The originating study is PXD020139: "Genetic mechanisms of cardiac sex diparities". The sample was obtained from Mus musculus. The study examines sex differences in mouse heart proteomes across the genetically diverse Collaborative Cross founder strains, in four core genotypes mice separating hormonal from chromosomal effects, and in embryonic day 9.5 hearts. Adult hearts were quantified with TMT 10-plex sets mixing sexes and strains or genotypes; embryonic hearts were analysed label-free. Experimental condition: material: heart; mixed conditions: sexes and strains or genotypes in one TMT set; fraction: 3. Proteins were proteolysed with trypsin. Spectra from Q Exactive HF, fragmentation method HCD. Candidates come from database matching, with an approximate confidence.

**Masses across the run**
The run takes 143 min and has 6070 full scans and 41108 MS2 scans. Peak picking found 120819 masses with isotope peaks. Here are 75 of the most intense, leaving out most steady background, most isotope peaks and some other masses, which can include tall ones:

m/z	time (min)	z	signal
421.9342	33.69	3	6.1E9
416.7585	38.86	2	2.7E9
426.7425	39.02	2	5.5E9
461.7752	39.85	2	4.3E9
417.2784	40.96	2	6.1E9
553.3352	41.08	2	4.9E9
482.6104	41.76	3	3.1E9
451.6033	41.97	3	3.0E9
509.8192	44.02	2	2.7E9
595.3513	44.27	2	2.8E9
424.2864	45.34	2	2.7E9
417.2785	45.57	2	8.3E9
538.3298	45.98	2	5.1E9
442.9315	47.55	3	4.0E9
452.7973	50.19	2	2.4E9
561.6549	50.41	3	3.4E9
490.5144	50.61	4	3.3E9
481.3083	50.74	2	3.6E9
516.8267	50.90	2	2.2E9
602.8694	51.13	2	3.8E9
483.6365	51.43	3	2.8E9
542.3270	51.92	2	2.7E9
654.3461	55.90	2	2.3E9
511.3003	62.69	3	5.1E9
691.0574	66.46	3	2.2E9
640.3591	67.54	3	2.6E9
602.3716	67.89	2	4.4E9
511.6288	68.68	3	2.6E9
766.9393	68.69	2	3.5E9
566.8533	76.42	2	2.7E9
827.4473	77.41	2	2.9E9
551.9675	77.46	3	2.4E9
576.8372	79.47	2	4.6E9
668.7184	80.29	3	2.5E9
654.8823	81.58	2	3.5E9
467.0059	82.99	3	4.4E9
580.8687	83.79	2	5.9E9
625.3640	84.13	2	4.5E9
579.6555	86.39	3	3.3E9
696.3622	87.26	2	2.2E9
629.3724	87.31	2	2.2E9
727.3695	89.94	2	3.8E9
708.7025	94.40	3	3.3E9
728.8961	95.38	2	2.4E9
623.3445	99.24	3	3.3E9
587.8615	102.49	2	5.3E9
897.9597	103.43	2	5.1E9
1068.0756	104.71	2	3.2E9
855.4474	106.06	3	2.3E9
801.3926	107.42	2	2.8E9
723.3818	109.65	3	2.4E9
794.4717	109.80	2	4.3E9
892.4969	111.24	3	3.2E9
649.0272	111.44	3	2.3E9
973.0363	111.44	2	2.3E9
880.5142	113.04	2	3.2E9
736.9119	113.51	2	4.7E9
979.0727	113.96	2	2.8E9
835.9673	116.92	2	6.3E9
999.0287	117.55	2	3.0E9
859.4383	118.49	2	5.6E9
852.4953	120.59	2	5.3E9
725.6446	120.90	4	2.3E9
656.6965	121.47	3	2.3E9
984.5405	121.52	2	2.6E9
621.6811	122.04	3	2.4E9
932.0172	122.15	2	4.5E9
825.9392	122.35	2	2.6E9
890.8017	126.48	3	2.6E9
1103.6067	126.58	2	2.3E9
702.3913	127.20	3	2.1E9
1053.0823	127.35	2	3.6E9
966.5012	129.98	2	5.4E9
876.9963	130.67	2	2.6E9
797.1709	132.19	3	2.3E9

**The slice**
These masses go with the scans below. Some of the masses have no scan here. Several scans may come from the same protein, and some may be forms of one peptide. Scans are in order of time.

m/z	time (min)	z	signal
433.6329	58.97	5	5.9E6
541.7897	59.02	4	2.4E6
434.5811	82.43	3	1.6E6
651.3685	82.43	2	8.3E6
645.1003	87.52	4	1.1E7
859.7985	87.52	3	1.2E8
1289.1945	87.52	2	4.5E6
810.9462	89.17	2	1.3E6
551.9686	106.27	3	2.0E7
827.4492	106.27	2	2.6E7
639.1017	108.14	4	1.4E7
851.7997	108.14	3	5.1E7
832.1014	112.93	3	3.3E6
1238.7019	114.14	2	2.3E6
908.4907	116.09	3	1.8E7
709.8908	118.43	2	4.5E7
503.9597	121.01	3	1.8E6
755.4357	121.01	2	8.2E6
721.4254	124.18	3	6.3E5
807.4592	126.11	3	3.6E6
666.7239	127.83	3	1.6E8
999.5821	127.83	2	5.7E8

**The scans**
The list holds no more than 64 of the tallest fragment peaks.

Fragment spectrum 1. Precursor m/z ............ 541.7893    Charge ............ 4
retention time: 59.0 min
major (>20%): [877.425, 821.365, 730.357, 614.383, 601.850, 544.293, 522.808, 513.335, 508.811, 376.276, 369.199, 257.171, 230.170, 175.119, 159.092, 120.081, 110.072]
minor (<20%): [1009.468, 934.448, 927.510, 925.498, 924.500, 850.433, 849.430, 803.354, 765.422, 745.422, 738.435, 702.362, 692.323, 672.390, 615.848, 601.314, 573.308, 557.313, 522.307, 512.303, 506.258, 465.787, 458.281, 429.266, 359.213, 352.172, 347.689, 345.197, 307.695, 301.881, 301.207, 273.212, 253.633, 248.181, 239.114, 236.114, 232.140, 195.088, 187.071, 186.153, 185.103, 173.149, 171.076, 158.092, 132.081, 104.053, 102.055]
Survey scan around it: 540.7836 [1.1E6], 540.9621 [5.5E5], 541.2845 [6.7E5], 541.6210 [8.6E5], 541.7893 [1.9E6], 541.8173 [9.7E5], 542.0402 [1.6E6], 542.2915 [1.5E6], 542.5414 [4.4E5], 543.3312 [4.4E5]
Top candidate: (+229.16)-EVDK(+229.16)NWLEGEHHGR (99%)
From: Vinexin (Sorbs3, Q9R1Z8)
Annotation: {"110.072": "imm H", "230.170": "cleaved tag", "522.808": "b5^2", "159.092": "imm W", "369.199": "y3", "821.365": "y7", "175.119": "y1", "692.323": "y6", "506.258": "y4", "102.055": "imm E", "359.213": "b1", "232.140": "y2", "615.848": "b6^2", "465.787": "b4^2", "573.308": "b3", "352.172": "y3-17", "934.448": "y8", "253.633": "y4^2", "458.281": "b2", "803.354": "y7-18", "672.390": "b7^2", "185.103": "y3^2", "765.422": "b9^2", "158.092": "y1-17"}

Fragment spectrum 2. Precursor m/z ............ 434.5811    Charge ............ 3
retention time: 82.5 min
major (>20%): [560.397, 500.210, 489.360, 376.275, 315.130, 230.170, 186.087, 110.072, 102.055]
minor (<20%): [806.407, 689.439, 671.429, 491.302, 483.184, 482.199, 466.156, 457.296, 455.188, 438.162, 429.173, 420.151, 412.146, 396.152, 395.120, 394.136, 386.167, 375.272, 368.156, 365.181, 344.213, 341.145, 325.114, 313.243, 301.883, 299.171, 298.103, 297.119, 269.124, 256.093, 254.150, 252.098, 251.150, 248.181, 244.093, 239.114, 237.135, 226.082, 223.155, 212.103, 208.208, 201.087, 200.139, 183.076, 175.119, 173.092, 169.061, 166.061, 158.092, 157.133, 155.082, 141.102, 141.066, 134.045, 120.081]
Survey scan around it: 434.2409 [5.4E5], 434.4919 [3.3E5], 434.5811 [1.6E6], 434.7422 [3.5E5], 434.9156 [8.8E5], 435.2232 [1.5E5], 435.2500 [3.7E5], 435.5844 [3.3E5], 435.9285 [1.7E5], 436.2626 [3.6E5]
Top candidate: NAENAIEALK(+229.16) (99%)
From: Sarcoplasmic/endoplasmic reticulum calcium ATPase 2 (Atp2a2, O55143) (or a close relative)
Annotation: {"376.275": "y1", "230.170": "cleaved tag", "489.360": "y2", "560.397": "y3", "500.210": "b5", "186.087": "b2", "102.055": "imm E", "315.130": "b3", "689.439": "y4", "158.092": "a2", "483.184": "b5-17", "671.429": "y4-18", "429.173": "b4", "297.119": "b3-18", "244.093": "internal EN", "226.082": "internal EN-18", "201.087": "internal AE", "386.167": "internal AENA", "173.092": "internal AE-28", "169.061": "b2-17", "412.146": "b4-17", "298.103": "b3-17", "482.199": "b5-18", "183.076": "internal AE-18", "299.171": "internal NAI"}

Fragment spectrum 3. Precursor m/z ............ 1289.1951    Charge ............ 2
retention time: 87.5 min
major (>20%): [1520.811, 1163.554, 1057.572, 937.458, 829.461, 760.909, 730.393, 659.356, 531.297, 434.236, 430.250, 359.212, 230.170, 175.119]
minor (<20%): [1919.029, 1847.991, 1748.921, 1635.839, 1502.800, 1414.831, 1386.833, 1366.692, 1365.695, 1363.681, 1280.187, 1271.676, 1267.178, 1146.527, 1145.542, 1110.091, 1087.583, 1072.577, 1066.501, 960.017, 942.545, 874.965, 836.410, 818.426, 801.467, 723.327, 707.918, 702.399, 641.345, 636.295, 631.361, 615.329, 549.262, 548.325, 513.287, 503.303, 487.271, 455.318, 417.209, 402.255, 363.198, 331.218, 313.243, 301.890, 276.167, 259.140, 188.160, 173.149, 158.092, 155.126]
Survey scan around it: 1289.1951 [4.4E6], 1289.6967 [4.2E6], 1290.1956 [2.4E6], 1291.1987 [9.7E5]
Top candidate: (+229.16)-EATQAVLDK(+229.16)PETLSSDASTR (99%)
From: Very long-chain specific acyl-CoA dehydrogenase, mitochondrial (Acadvl, P50544)
Annotation: {"434.236": "y4", "230.170": "cleaved tag", "730.393": "b5", "1520.811": "y12", "1057.572": "b8", "1163.554": "y11", "760.909": "y12^2", "659.356": "b4", "829.461": "b6", "359.212": "b1", "430.250": "b2", "937.458": "y9", "531.297": "b3", "175.119": "y1", "331.218": "a1", "1414.831": "b9", "942.545": "b7", "631.361": "a4", "1748.921": "y14", "723.327": "y7", "1635.839": "y13", "1280.187": "precursor-18^2", "402.255": "a2", "702.399": "a5", "801.467": "a6", "1502.800": "y12-18", "836.410": "y8", "641.345": "b4-18", "1066.501": "y10", "1847.991": "y15", "503.303": "a3", "363.198": "y3", "1072.577": "b16^2", "1386.833": "a9", "636.295": "y6", "1110.091": "y19^2", "455.318": "internal K(+229.16)P", "1145.542": "y11-18", "1919.029": "y16", "276.167": "y2", "549.262": "y5", "874.965": "y14^2", "818.426": "y13^2", "259.140": "y2-17", "960.017": "y16^2", "513.287": "b3-18", "1146.527": "y11-17", "158.092": "y1-17", "417.209": "y4-17"}

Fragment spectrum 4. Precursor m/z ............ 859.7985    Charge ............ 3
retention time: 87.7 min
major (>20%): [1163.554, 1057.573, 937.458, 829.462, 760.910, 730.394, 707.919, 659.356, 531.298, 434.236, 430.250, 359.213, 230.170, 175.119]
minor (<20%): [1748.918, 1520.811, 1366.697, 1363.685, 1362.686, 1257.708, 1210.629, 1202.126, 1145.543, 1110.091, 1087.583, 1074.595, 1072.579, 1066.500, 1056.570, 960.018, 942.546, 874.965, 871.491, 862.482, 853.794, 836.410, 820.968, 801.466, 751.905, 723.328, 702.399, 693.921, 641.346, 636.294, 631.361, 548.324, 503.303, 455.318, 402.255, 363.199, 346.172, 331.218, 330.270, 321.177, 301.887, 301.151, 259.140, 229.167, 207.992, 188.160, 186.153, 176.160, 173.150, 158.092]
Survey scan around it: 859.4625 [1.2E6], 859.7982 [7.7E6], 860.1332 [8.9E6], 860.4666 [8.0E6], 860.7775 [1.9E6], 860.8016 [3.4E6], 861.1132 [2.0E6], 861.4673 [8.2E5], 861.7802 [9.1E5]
The same neutral mass as scan 3, at another charge and at about the same time. Recurring here: scan 3's y10, y11, y12, y12^2, y14, y14^2, y16^2 and y19^2.
Top candidate: (+229.16)-EATQAVLDK(+229.16)PETLSSDASTR (99%)
From: Very long-chain specific acyl-CoA dehydrogenase, mitochondrial (Acadvl, P50544)
Annotation: {"434.236": "y4", "230.170": "cleaved tag", "760.910": "y12^2", "1163.554": "y11", "1057.573": "b8", "730.394": "b5", "659.356": "b4", "359.213": "b1", "829.462": "b6", "175.119": "y1", "707.919": "b9^2", "430.250": "b2", "531.298": "b3", "937.458": "y9", "942.546": "b7", "331.218": "a1", "1072.579": "b16^2", "723.328": "y7", "631.361": "a4", "402.255": "a2", "820.968": "b11^2", "751.905": "y12-18^2", "1520.811": "y12", "158.092": "y1-17", "836.410": "y8", "702.399": "a5", "853.794": "precursor-18^3", "259.140": "y2-17", "301.151": "internal ATQ", "874.965": "y14^2", "1202.126": "b19^2", "1066.500": "y10", "801.466": "a6", "503.303": "a3", "641.346": "b4-18", "636.294": "y6", "1145.543": "y11-18", "363.199": "y3", "1110.091": "y19^2", "455.318": "internal K(+229.16)P", "960.018": "y16^2", "871.491": "b12^2", "1748.918": "y14", "862.482": "b12-18^2", "346.172": "y3-17"}

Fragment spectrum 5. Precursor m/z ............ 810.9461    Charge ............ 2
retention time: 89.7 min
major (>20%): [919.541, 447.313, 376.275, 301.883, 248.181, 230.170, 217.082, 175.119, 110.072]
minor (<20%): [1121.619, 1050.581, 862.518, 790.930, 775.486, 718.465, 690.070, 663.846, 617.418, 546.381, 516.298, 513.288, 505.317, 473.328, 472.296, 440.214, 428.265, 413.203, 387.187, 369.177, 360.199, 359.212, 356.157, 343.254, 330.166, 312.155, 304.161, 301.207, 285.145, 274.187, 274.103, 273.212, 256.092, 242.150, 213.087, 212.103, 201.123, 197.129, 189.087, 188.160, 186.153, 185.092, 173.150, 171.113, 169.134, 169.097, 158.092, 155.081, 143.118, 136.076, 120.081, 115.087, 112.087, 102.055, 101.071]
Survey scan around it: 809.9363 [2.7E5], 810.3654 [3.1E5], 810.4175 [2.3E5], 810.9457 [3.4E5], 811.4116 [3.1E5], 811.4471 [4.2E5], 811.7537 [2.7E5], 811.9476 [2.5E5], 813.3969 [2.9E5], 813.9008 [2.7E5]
Top candidate: SEIGIAMGSGTAVAK(+229.16) (99%)
From: Sarcoplasmic/endoplasmic reticulum calcium ATPase 2 (Atp2a2, O55143)
Annotation: {"230.170": "cleaved tag", "376.275": "y1", "447.313": "y2", "217.082": "b2", "919.541": "y8", "546.381": "y3", "387.187": "b4", "617.418": "y4", "1121.619": "y10", "369.177": "b4-18", "242.150": "internal GIA", "862.518": "y7", "189.087": "a2", "1050.581": "y9", "102.055": "imm E", "330.166": "b3", "775.486": "y6", "718.465": "y5", "312.155": "b3-18"}

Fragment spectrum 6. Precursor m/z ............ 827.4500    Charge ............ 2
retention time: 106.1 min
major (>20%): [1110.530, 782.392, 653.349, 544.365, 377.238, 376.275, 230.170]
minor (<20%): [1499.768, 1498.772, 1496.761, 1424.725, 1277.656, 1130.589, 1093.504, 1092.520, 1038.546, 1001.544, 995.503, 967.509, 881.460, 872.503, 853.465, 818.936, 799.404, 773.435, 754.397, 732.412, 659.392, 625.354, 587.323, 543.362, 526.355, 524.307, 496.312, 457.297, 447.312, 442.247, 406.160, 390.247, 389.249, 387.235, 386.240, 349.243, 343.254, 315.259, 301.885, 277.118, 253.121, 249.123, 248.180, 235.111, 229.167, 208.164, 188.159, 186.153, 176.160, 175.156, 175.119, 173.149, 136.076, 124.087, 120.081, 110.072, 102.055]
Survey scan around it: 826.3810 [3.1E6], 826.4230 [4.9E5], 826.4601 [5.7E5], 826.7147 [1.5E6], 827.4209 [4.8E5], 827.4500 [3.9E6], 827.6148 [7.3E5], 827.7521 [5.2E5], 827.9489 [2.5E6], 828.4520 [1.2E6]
Top candidate: (+229.16)-FFEEVNDPAK(+229.16) (99%)
From: Very long-chain specific acyl-CoA dehydrogenase, mitochondrial (Acadvl, P50544)
Annotation: {"544.365": "y3", "230.170": "cleaved tag", "376.275": "y1", "1110.530": "b7", "782.392": "b4", "377.238": "b1", "653.349": "b3", "349.243": "a1", "524.307": "b2", "881.460": "b5", "754.397": "a4", "995.503": "b6", "625.354": "a3", "447.312": "y2", "496.312": "a2", "773.435": "y5", "659.392": "y4", "853.465": "a5", "120.081": "imm F", "872.503": "y6", "277.118": "internal FE", "526.355": "y3-18", "1092.520": "b7-18", "1001.544": "y7", "406.160": "internal FEE", "1093.504": "b7-17", "1277.656": "y9", "967.509": "a6", "102.055": "imm E", "1130.589": "y8", "818.936": "precursor-17^2", "249.123": "internal FE-28"}

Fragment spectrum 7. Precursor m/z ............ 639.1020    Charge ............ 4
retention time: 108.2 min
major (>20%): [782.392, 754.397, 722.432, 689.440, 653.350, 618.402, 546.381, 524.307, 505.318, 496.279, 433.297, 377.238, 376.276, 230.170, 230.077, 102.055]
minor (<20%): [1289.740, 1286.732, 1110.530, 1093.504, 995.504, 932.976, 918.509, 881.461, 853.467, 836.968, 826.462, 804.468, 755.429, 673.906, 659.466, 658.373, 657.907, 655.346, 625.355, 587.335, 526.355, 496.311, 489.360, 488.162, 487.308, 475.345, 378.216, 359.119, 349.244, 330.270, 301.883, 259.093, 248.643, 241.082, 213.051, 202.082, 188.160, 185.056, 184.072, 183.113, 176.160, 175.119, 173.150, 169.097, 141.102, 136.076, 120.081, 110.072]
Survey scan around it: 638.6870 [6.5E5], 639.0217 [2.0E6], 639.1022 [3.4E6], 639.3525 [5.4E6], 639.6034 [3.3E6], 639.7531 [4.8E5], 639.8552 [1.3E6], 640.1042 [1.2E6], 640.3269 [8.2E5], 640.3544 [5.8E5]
Relative to scan 6, the neutral mass is about 899.49 Da heavier. Shared peaks include scan 6's b1, b2, b3, b4, b5, b6, b7 and y1.
Top candidate: (+229.16)-FFEEVNDPAK(+229.16)NDALEK(+229.16) (99%)
From: Very long-chain specific acyl-CoA dehydrogenase, mitochondrial (Acadvl, P50544)
Annotation: {"782.392": "b4", "230.170": "cleaved tag", "376.276": "y1", "653.350": "b3", "505.318": "y2", "722.432": "y9^2", "524.307": "b2", "618.402": "y3", "377.238": "b1", "102.055": "imm E", "754.397": "a4", "230.077": "internal ND", "689.440": "y4", "755.429": "internal PAK(+229.16)ND", "120.081": "imm F", "881.461": "b5", "1110.530": "b7", "625.355": "a3", "658.373": "internal AK(+229.16)ND", "349.244": "a1", "673.906": "y8^2", "587.335": "internal K(+229.16)ND", "526.355": "internal PAK(+229.16)", "141.102": "internal PA-28", "826.462": "internal PAK(+229.16)NDA", "918.509": "y6", "202.082": "internal ND-28", "487.308": "y2-18", "169.097": "internal PA", "241.082": "internal EE-18", "496.311": "a2", "853.467": "a5", "932.976": "b12^2", "804.468": "y5", "995.504": "b6", "259.093": "internal EE", "1093.504": "b7-17", "836.968": "y11^2"}

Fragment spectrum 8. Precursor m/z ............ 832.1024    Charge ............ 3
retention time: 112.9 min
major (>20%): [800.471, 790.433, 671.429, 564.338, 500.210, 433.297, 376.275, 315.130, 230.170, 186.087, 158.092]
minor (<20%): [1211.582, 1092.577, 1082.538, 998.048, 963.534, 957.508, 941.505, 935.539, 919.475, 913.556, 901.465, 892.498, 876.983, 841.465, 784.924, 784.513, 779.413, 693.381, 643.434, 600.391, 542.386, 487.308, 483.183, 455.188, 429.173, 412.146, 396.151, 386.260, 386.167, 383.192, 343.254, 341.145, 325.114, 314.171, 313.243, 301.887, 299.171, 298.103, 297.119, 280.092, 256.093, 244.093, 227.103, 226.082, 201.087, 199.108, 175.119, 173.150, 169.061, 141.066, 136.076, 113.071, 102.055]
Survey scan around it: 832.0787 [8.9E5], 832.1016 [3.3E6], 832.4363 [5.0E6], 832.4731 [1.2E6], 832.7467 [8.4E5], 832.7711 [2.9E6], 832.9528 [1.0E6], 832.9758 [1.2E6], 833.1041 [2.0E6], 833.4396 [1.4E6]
Against scan 2, the neutral mass is about 1192.56 Da heavier. The peaks in common include scan 2's b2, b3, b4, b5 and y1.
Top candidate: NAENAIEALK(+229.16)EYEPEMGK(+229.16) (99%)
From: Sarcoplasmic/endoplasmic reticulum calcium ATPase 2 (Atp2a2, O55143) (or a close relative)
Annotation: {"790.433": "y5", "230.170": "cleaved tag", "186.087": "b2", "564.338": "y3", "433.297": "y2", "315.130": "b3", "158.092": "a2", "376.275": "y1", "500.210": "b5", "671.429": "internal EALK(+229.16)", "227.103": "internal EP", "483.183": "b5-17", "102.055": "imm E", "693.381": "y4", "919.475": "y6", "199.108": "internal EP-28", "297.119": "b3-18", "169.061": "b2-17", "941.505": "y12^2", "298.103": "b3-17", "784.924": "y9^2", "1082.538": "y7", "226.082": "internal EN-18", "901.465": "b14^2", "779.413": "b12-18^2", "412.146": "b4-17", "244.093": "internal EN", "876.983": "y11^2", "386.167": "internal AENA", "542.386": "internal ALK(+229.16)", "487.308": "internal K(+229.16)E", "1211.582": "y8", "299.171": "internal NAI", "136.076": "imm Y", "841.465": "y10^2", "201.087": "internal AE", "429.173": "b4", "600.391": "internal LK(+229.16)E", "314.171": "internal AIE", "998.048": "y13^2"}

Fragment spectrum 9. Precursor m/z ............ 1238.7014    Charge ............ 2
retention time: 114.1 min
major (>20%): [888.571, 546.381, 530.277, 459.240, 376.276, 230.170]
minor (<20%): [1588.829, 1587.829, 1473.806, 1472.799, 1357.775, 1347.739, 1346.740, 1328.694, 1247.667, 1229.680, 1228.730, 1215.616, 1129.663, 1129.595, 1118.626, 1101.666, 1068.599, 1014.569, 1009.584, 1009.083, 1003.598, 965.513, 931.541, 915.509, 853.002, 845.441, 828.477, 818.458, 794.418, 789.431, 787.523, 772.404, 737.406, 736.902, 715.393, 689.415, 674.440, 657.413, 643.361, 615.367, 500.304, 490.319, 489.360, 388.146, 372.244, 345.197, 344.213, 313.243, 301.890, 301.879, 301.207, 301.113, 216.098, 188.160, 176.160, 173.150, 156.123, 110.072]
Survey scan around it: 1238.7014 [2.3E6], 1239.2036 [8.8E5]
Top candidate: (+229.16)-NDALEK(+229.16)VEDDTLQGLK(+229.16) as its M+1 isotope (99%)
From: Very long-chain specific acyl-CoA dehydrogenase, mitochondrial (Acadvl, P50544)
Annotation: {"230.170": "cleaved tag", "376.276": "y1", "459.240": "b2", "546.381": "y3", "888.571": "y6", "530.277": "b3", "772.404": "b5", "674.440": "y4", "1003.598": "y7", "1129.663": "b6", "643.361": "b4", "1588.829": "b10 13C", "1009.584": "y14^2 13C", "1473.806": "b9 13C", "1472.799": "b9", "489.360": "y2", "1587.829": "b10", "787.523": "y5", "794.418": "b10^2", "344.213": "b1", "1247.667": "y9", "1229.680": "precursor-17^2", "1101.666": "a6", "1228.730": "b7", "1118.626": "y8", "615.367": "a4", "965.513": "b13^2", "1009.083": "y14^2", "657.413": "y4-17", "1347.739": "y10 13C", "1357.775": "b8", "1346.740": "y10", "737.406": "b9^2 13C", "736.902": "b9^2"}

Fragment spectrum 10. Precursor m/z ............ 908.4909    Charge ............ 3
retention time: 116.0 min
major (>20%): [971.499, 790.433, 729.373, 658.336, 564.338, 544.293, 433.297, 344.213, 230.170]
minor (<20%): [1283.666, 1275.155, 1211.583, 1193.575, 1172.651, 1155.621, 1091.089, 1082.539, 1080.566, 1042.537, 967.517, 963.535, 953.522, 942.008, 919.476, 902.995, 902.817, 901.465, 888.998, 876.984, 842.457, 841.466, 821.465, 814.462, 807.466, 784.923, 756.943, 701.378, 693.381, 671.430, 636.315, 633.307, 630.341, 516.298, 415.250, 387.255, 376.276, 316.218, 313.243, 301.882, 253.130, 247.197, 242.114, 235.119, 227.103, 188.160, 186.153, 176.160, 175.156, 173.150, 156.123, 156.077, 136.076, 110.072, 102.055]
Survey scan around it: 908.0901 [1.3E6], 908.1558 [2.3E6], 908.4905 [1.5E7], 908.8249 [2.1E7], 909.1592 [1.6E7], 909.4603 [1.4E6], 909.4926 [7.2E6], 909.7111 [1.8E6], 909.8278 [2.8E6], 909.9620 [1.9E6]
Against scan 8, the neutral mass is about 229.17 Da heavier. The peaks in common include that scan's y4, y5, y6, y7, y8, y9^2, y10^2 and y11^2. Moved by the same mass: scan 8's b2 to 415.250, b3 to 544.293, b4 to 658.336, b5 to 729.373.
Top candidate: (+229.16)-NAENAIEALK(+229.16)EYEPEMGK(+229.16) (99%)
From: Sarcoplasmic/endoplasmic reticulum calcium ATPase 2 (Atp2a2, O55143) (or a close relative)
Annotation: {"230.170": "cleaved tag", "790.433": "y5", "729.373": "b5", "344.213": "b1", "433.297": "y2", "658.336": "b4", "544.293": "b3", "971.499": "b7", "564.338": "y3", "842.457": "b6", "376.276": "y1", "821.465": "b11^2", "1042.537": "b8", "967.517": "b13^2", "415.250": "b2", "1082.539": "y7", "756.943": "b10^2", "919.476": "y6", "387.255": "a2", "1211.583": "y8", "1155.621": "b9", "701.378": "a5", "316.218": "a1", "876.984": "y11^2", "902.995": "b12^2", "784.923": "y9^2", "693.381": "y4", "516.298": "a3", "901.465": "y6-18", "902.817": "precursor-17^3", "227.103": "internal EP", "671.430": "internal EALK(+229.16)", "136.076": "imm Y", "1080.566": "b15^2", "841.466": "y10^2", "630.341": "a4", "814.462": "a6", "102.055": "imm E", "1193.575": "y8-18"}

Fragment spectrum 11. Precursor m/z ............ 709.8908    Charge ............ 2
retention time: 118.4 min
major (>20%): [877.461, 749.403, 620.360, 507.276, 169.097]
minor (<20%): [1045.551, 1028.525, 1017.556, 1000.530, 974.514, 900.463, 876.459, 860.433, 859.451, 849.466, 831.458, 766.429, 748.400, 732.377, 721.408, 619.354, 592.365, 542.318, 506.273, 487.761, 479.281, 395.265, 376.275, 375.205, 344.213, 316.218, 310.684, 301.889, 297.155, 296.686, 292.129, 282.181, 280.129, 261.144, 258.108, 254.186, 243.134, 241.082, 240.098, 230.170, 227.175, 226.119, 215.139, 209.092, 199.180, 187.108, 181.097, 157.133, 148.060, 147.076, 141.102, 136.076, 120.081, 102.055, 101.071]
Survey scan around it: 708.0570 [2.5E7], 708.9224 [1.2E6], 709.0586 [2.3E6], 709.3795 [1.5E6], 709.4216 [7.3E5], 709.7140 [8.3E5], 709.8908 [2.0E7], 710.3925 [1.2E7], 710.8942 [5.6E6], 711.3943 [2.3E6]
Top candidate: (+229.16)-NYLEQPAILE (99%)
From: a variant or close relative of Sarcoplasmic/endoplasmic reticulum calcium ATPase 2 (Atp2a2, O55143)
Annotation: {"877.461": "b5", "749.403": "b4", "620.360": "b3", "507.276": "b2", "169.097": "internal PA", "261.144": "y2", "344.213": "b1", "1045.551": "b7", "849.466": "a5", "148.060": "y1", "141.102": "internal PA-28", "479.281": "a2", "101.071": "imm Q", "721.408": "a4", "102.055": "imm E", "282.181": "internal PAI", "230.170": "cleaved tag", "199.180": "internal IL-28", "240.098": "internal EQ-18", "974.514": "b6", "592.365": "a3", "1017.556": "a7", "258.108": "internal EQ", "227.175": "internal IL", "859.451": "b5-18", "297.155": "internal QPA", "860.433": "b5-17", "316.218": "a1", "243.134": "y2-18", "1028.525": "b7-17", "226.119": "internal QP", "136.076": "imm Y", "395.265": "internal PAIL", "732.377": "b4-17", "542.318": "y5"}

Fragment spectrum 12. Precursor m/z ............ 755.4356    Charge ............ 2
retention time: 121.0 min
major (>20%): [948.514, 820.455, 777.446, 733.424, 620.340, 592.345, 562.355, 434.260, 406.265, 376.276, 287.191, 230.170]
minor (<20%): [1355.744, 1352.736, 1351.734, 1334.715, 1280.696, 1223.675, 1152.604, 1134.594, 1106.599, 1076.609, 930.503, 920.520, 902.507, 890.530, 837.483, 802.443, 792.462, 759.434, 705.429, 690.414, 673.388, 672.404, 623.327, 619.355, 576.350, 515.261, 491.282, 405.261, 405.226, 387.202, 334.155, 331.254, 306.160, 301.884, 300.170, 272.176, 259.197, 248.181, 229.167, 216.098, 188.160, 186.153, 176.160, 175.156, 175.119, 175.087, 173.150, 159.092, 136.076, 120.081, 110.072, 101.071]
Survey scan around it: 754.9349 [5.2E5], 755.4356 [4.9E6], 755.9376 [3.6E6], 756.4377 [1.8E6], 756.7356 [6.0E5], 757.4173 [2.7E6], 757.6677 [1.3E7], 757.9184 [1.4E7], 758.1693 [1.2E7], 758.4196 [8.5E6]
Top candidate: (+229.16)-GFWLSQWK(+229.16) (99%)
From: Enoyl-[acyl-carrier-protein] reductase, mitochondrial (Mecr, Q9DCS3)
Annotation: {"230.170": "cleaved tag", "620.340": "b3", "434.260": "b2", "376.276": "y1", "406.265": "a2", "562.355": "y2", "777.446": "y4", "592.345": "a3", "287.191": "b1", "733.424": "b4", "820.455": "b5", "948.514": "b6", "890.530": "y5", "159.092": "imm W", "705.429": "a4", "690.414": "y3", "259.197": "a1", "1076.609": "y6", "920.520": "a6", "120.081": "imm F", "673.388": "y3-17", "802.443": "b5-18", "930.503": "b6-18", "334.155": "internal FW", "216.098": "internal SQ", "1134.594": "b7", "1106.599": "a7", "792.462": "a5", "101.071": "imm Q", "759.434": "y4-18", "272.176": "internal WL-28", "300.170": "internal WL", "306.160": "internal FW-28", "387.202": "internal WLS", "1223.675": "y7", "672.404": "y3-18", "515.261": "internal WLSQ"}

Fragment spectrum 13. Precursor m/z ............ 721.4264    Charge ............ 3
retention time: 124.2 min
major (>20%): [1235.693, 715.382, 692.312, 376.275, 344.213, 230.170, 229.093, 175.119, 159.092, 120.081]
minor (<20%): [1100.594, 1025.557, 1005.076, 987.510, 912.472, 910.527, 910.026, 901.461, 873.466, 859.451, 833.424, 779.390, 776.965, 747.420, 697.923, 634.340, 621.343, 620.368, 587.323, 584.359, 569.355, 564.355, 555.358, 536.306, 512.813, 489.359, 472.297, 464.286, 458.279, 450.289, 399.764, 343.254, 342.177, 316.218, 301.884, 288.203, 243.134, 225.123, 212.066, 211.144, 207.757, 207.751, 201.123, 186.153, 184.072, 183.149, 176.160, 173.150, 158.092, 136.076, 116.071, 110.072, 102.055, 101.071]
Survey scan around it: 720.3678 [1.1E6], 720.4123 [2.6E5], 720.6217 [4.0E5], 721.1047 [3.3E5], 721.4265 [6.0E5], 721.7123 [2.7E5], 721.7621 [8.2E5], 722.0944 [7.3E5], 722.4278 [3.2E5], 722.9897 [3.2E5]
Top candidate: (+229.16)-NPK(+229.16)EPLISGWLFFR (99%)
From: Sarcoplasmic/endoplasmic reticulum calcium ATPase 2 (Atp2a2, O55143)
Annotation: {"230.170": "cleaved tag", "120.081": "imm F", "159.092": "imm W", "175.119": "y1", "344.213": "b1", "1235.693": "y10", "912.472": "y7", "910.527": "y13^2 13C", "464.286": "b4^2", "102.055": "imm E", "316.218": "a1", "569.355": "b6^2", "697.923": "b9^2", "910.026": "y13^2", "1025.557": "y8", "399.764": "b3^2", "512.813": "b5^2", "158.092": "y1-17", "584.359": "internal PK(+229.16)E"}

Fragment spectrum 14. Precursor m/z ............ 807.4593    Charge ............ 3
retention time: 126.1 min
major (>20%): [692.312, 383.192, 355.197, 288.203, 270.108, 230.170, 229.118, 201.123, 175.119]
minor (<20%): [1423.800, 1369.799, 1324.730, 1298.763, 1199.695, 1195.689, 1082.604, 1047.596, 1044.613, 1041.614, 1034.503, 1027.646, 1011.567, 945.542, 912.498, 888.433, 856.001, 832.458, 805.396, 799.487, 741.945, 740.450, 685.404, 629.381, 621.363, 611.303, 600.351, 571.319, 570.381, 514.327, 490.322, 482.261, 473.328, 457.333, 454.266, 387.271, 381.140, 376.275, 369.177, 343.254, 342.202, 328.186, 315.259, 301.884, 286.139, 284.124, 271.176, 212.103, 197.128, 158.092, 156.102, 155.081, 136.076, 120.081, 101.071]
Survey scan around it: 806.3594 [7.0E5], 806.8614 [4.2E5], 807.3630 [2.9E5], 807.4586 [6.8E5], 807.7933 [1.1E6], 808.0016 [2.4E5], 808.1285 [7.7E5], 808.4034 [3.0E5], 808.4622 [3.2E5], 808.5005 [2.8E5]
Top candidate: DIVPGDIVEIAVGDK(+229.16)VPADIR (99%)
From: Sarcoplasmic/endoplasmic reticulum calcium ATPase 2 (Atp2a2, O55143)
Annotation: {"288.203": "y2", "201.123": "a2", "270.108": "internal PGD", "229.118": "b2", "230.170": "cleaved tag", "175.119": "y1", "383.192": "internal PGDI", "571.319": "y5", "611.303": "internal PGDIVE", "514.327": "y7^2", "1199.695": "y9", "482.261": "b5", "1369.799": "y11", "1027.646": "y7", "454.266": "a5", "685.404": "y11^2", "856.001": "y14^2", "155.081": "internal PG", "271.176": "y2-17", "1298.763": "y10", "741.945": "y12^2", "629.381": "internal VGDK(+229.16)", "600.351": "y9^2", "328.186": "b3", "197.128": "internal VP", "342.202": "internal IVE", "286.139": "internal GDI", "369.177": "internal VPGD", "158.092": "y1-17", "284.124": "internal PAD", "457.333": "internal K(+229.16)V"}

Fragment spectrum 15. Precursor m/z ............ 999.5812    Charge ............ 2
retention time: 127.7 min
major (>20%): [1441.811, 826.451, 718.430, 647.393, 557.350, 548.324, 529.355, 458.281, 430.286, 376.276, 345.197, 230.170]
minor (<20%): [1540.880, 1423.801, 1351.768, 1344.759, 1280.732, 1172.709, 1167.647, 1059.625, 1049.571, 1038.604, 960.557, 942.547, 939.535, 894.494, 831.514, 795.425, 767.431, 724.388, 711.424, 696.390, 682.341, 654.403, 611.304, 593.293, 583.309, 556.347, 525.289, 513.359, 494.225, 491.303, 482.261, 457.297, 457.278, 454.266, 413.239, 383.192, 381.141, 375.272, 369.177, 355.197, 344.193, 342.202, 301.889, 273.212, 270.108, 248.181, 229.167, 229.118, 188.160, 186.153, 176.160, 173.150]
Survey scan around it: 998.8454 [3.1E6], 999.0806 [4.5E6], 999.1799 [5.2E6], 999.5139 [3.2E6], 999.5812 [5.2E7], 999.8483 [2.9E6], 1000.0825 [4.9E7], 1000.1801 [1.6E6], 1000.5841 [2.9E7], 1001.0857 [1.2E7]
Top candidate: (+229.16)-DIVPGDIVEIAVGDK(+229.16) (99%)
From: Sarcoplasmic/endoplasmic reticulum calcium ATPase 2 (Atp2a2, O55143)
Annotation: {"458.281": "b2", "345.197": "b1", "557.350": "b3", "376.276": "y1", "230.170": "cleaved tag", "430.286": "a2", "548.324": "y3", "826.451": "b6", "718.430": "y5", "1441.811": "y12", "529.355": "a3", "647.393": "y4", "270.108": "internal PGD", "383.192": "internal PGDI", "611.304": "internal PGDIVE", "831.514": "y6", "960.557": "y7", "1167.647": "b9", "939.535": "b7", "482.261": "internal PGDIV", "1172.709": "y9", "1059.625": "y8", "491.303": "y2", "1038.604": "b8", "1280.732": "b10", "342.202": "internal IVE", "1351.768": "b11", "229.118": "internal DI", "942.547": "y7-18", "1344.759": "y11", "711.424": "b5", "654.403": "b4", "1540.880": "y13", "1423.801": "y12-18", "413.239": "internal VEIA", "369.177": "internal VPGD"}

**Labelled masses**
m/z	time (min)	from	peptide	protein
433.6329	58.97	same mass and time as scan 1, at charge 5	(+229.16)-EVDK(+229.16)NWLEGEHHGR	Sorbs3
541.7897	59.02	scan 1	(+229.16)-EVDK(+229.16)NWLEGEHHGR	Sorbs3
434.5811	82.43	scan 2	NAENAIEALK(+229.16)	Atp2a2 (or a close relative)
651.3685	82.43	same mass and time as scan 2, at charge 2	NAENAIEALK(+229.16)	Atp2a2 (or a close relative)
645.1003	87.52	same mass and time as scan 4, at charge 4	(+229.16)-EATQAVLDK(+229.16)PETLSSDASTR	Acadvl
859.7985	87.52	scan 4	(+229.16)-EATQAVLDK(+229.16)PETLSSDASTR	Acadvl
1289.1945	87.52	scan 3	(+229.16)-EATQAVLDK(+229.16)PETLSSDASTR	Acadvl
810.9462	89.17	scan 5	SEIGIAMGSGTAVAK(+229.16)	Atp2a2
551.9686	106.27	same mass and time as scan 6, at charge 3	(+229.16)-FFEEVNDPAK(+229.16)	Acadvl
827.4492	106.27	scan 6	(+229.16)-FFEEVNDPAK(+229.16)	Acadvl
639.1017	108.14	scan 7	(+229.16)-FFEEVNDPAK(+229.16)NDALEK(+229.16)	Acadvl
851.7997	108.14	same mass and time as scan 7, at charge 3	(+229.16)-FFEEVNDPAK(+229.16)NDALEK(+229.16)	Acadvl
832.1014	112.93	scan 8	NAENAIEALK(+229.16)EYEPEMGK(+229.16)	Atp2a2 (or a close relative)
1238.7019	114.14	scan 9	(+229.16)-NDALEK(+229.16)VEDDTLQGLK(+229.16) as its M+1 isotope	Acadvl
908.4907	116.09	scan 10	(+229.16)-NAENAIEALK(+229.16)EYEPEMGK(+229.16)	Atp2a2 (or a close relative)
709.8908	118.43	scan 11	(+229.16)-NYLEQPAILE	a variant or close relative of Atp2a2
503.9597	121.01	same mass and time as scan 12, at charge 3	(+229.16)-GFWLSQWK(+229.16)	Mecr
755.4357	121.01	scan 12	(+229.16)-GFWLSQWK(+229.16)	Mecr
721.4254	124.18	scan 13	(+229.16)-NPK(+229.16)EPLISGWLFFR	Atp2a2
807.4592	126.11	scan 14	DIVPGDIVEIAVGDK(+229.16)VPADIR	Atp2a2
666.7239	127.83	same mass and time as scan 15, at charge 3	(+229.16)-DIVPGDIVEIAVGDK(+229.16)	Atp2a2
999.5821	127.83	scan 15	(+229.16)-DIVPGDIVEIAVGDK(+229.16)	Atp2a2

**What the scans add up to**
- Scans 2, 5, 8, 10, 11, 13, 14 and 15: 7 peptides of Sarcoplasmic/endoplasmic reticulum calcium ATPase 2 (Atp2a2, O55143) or of its close relatives.
- Scans 3, 4, 6, 7 and 9: 4 peptides of Very long-chain specific acyl-CoA dehydrogenase, mitochondrial (Acadvl, P50544). These scans cover residues 44-63 and 113-138 of its 656 residues.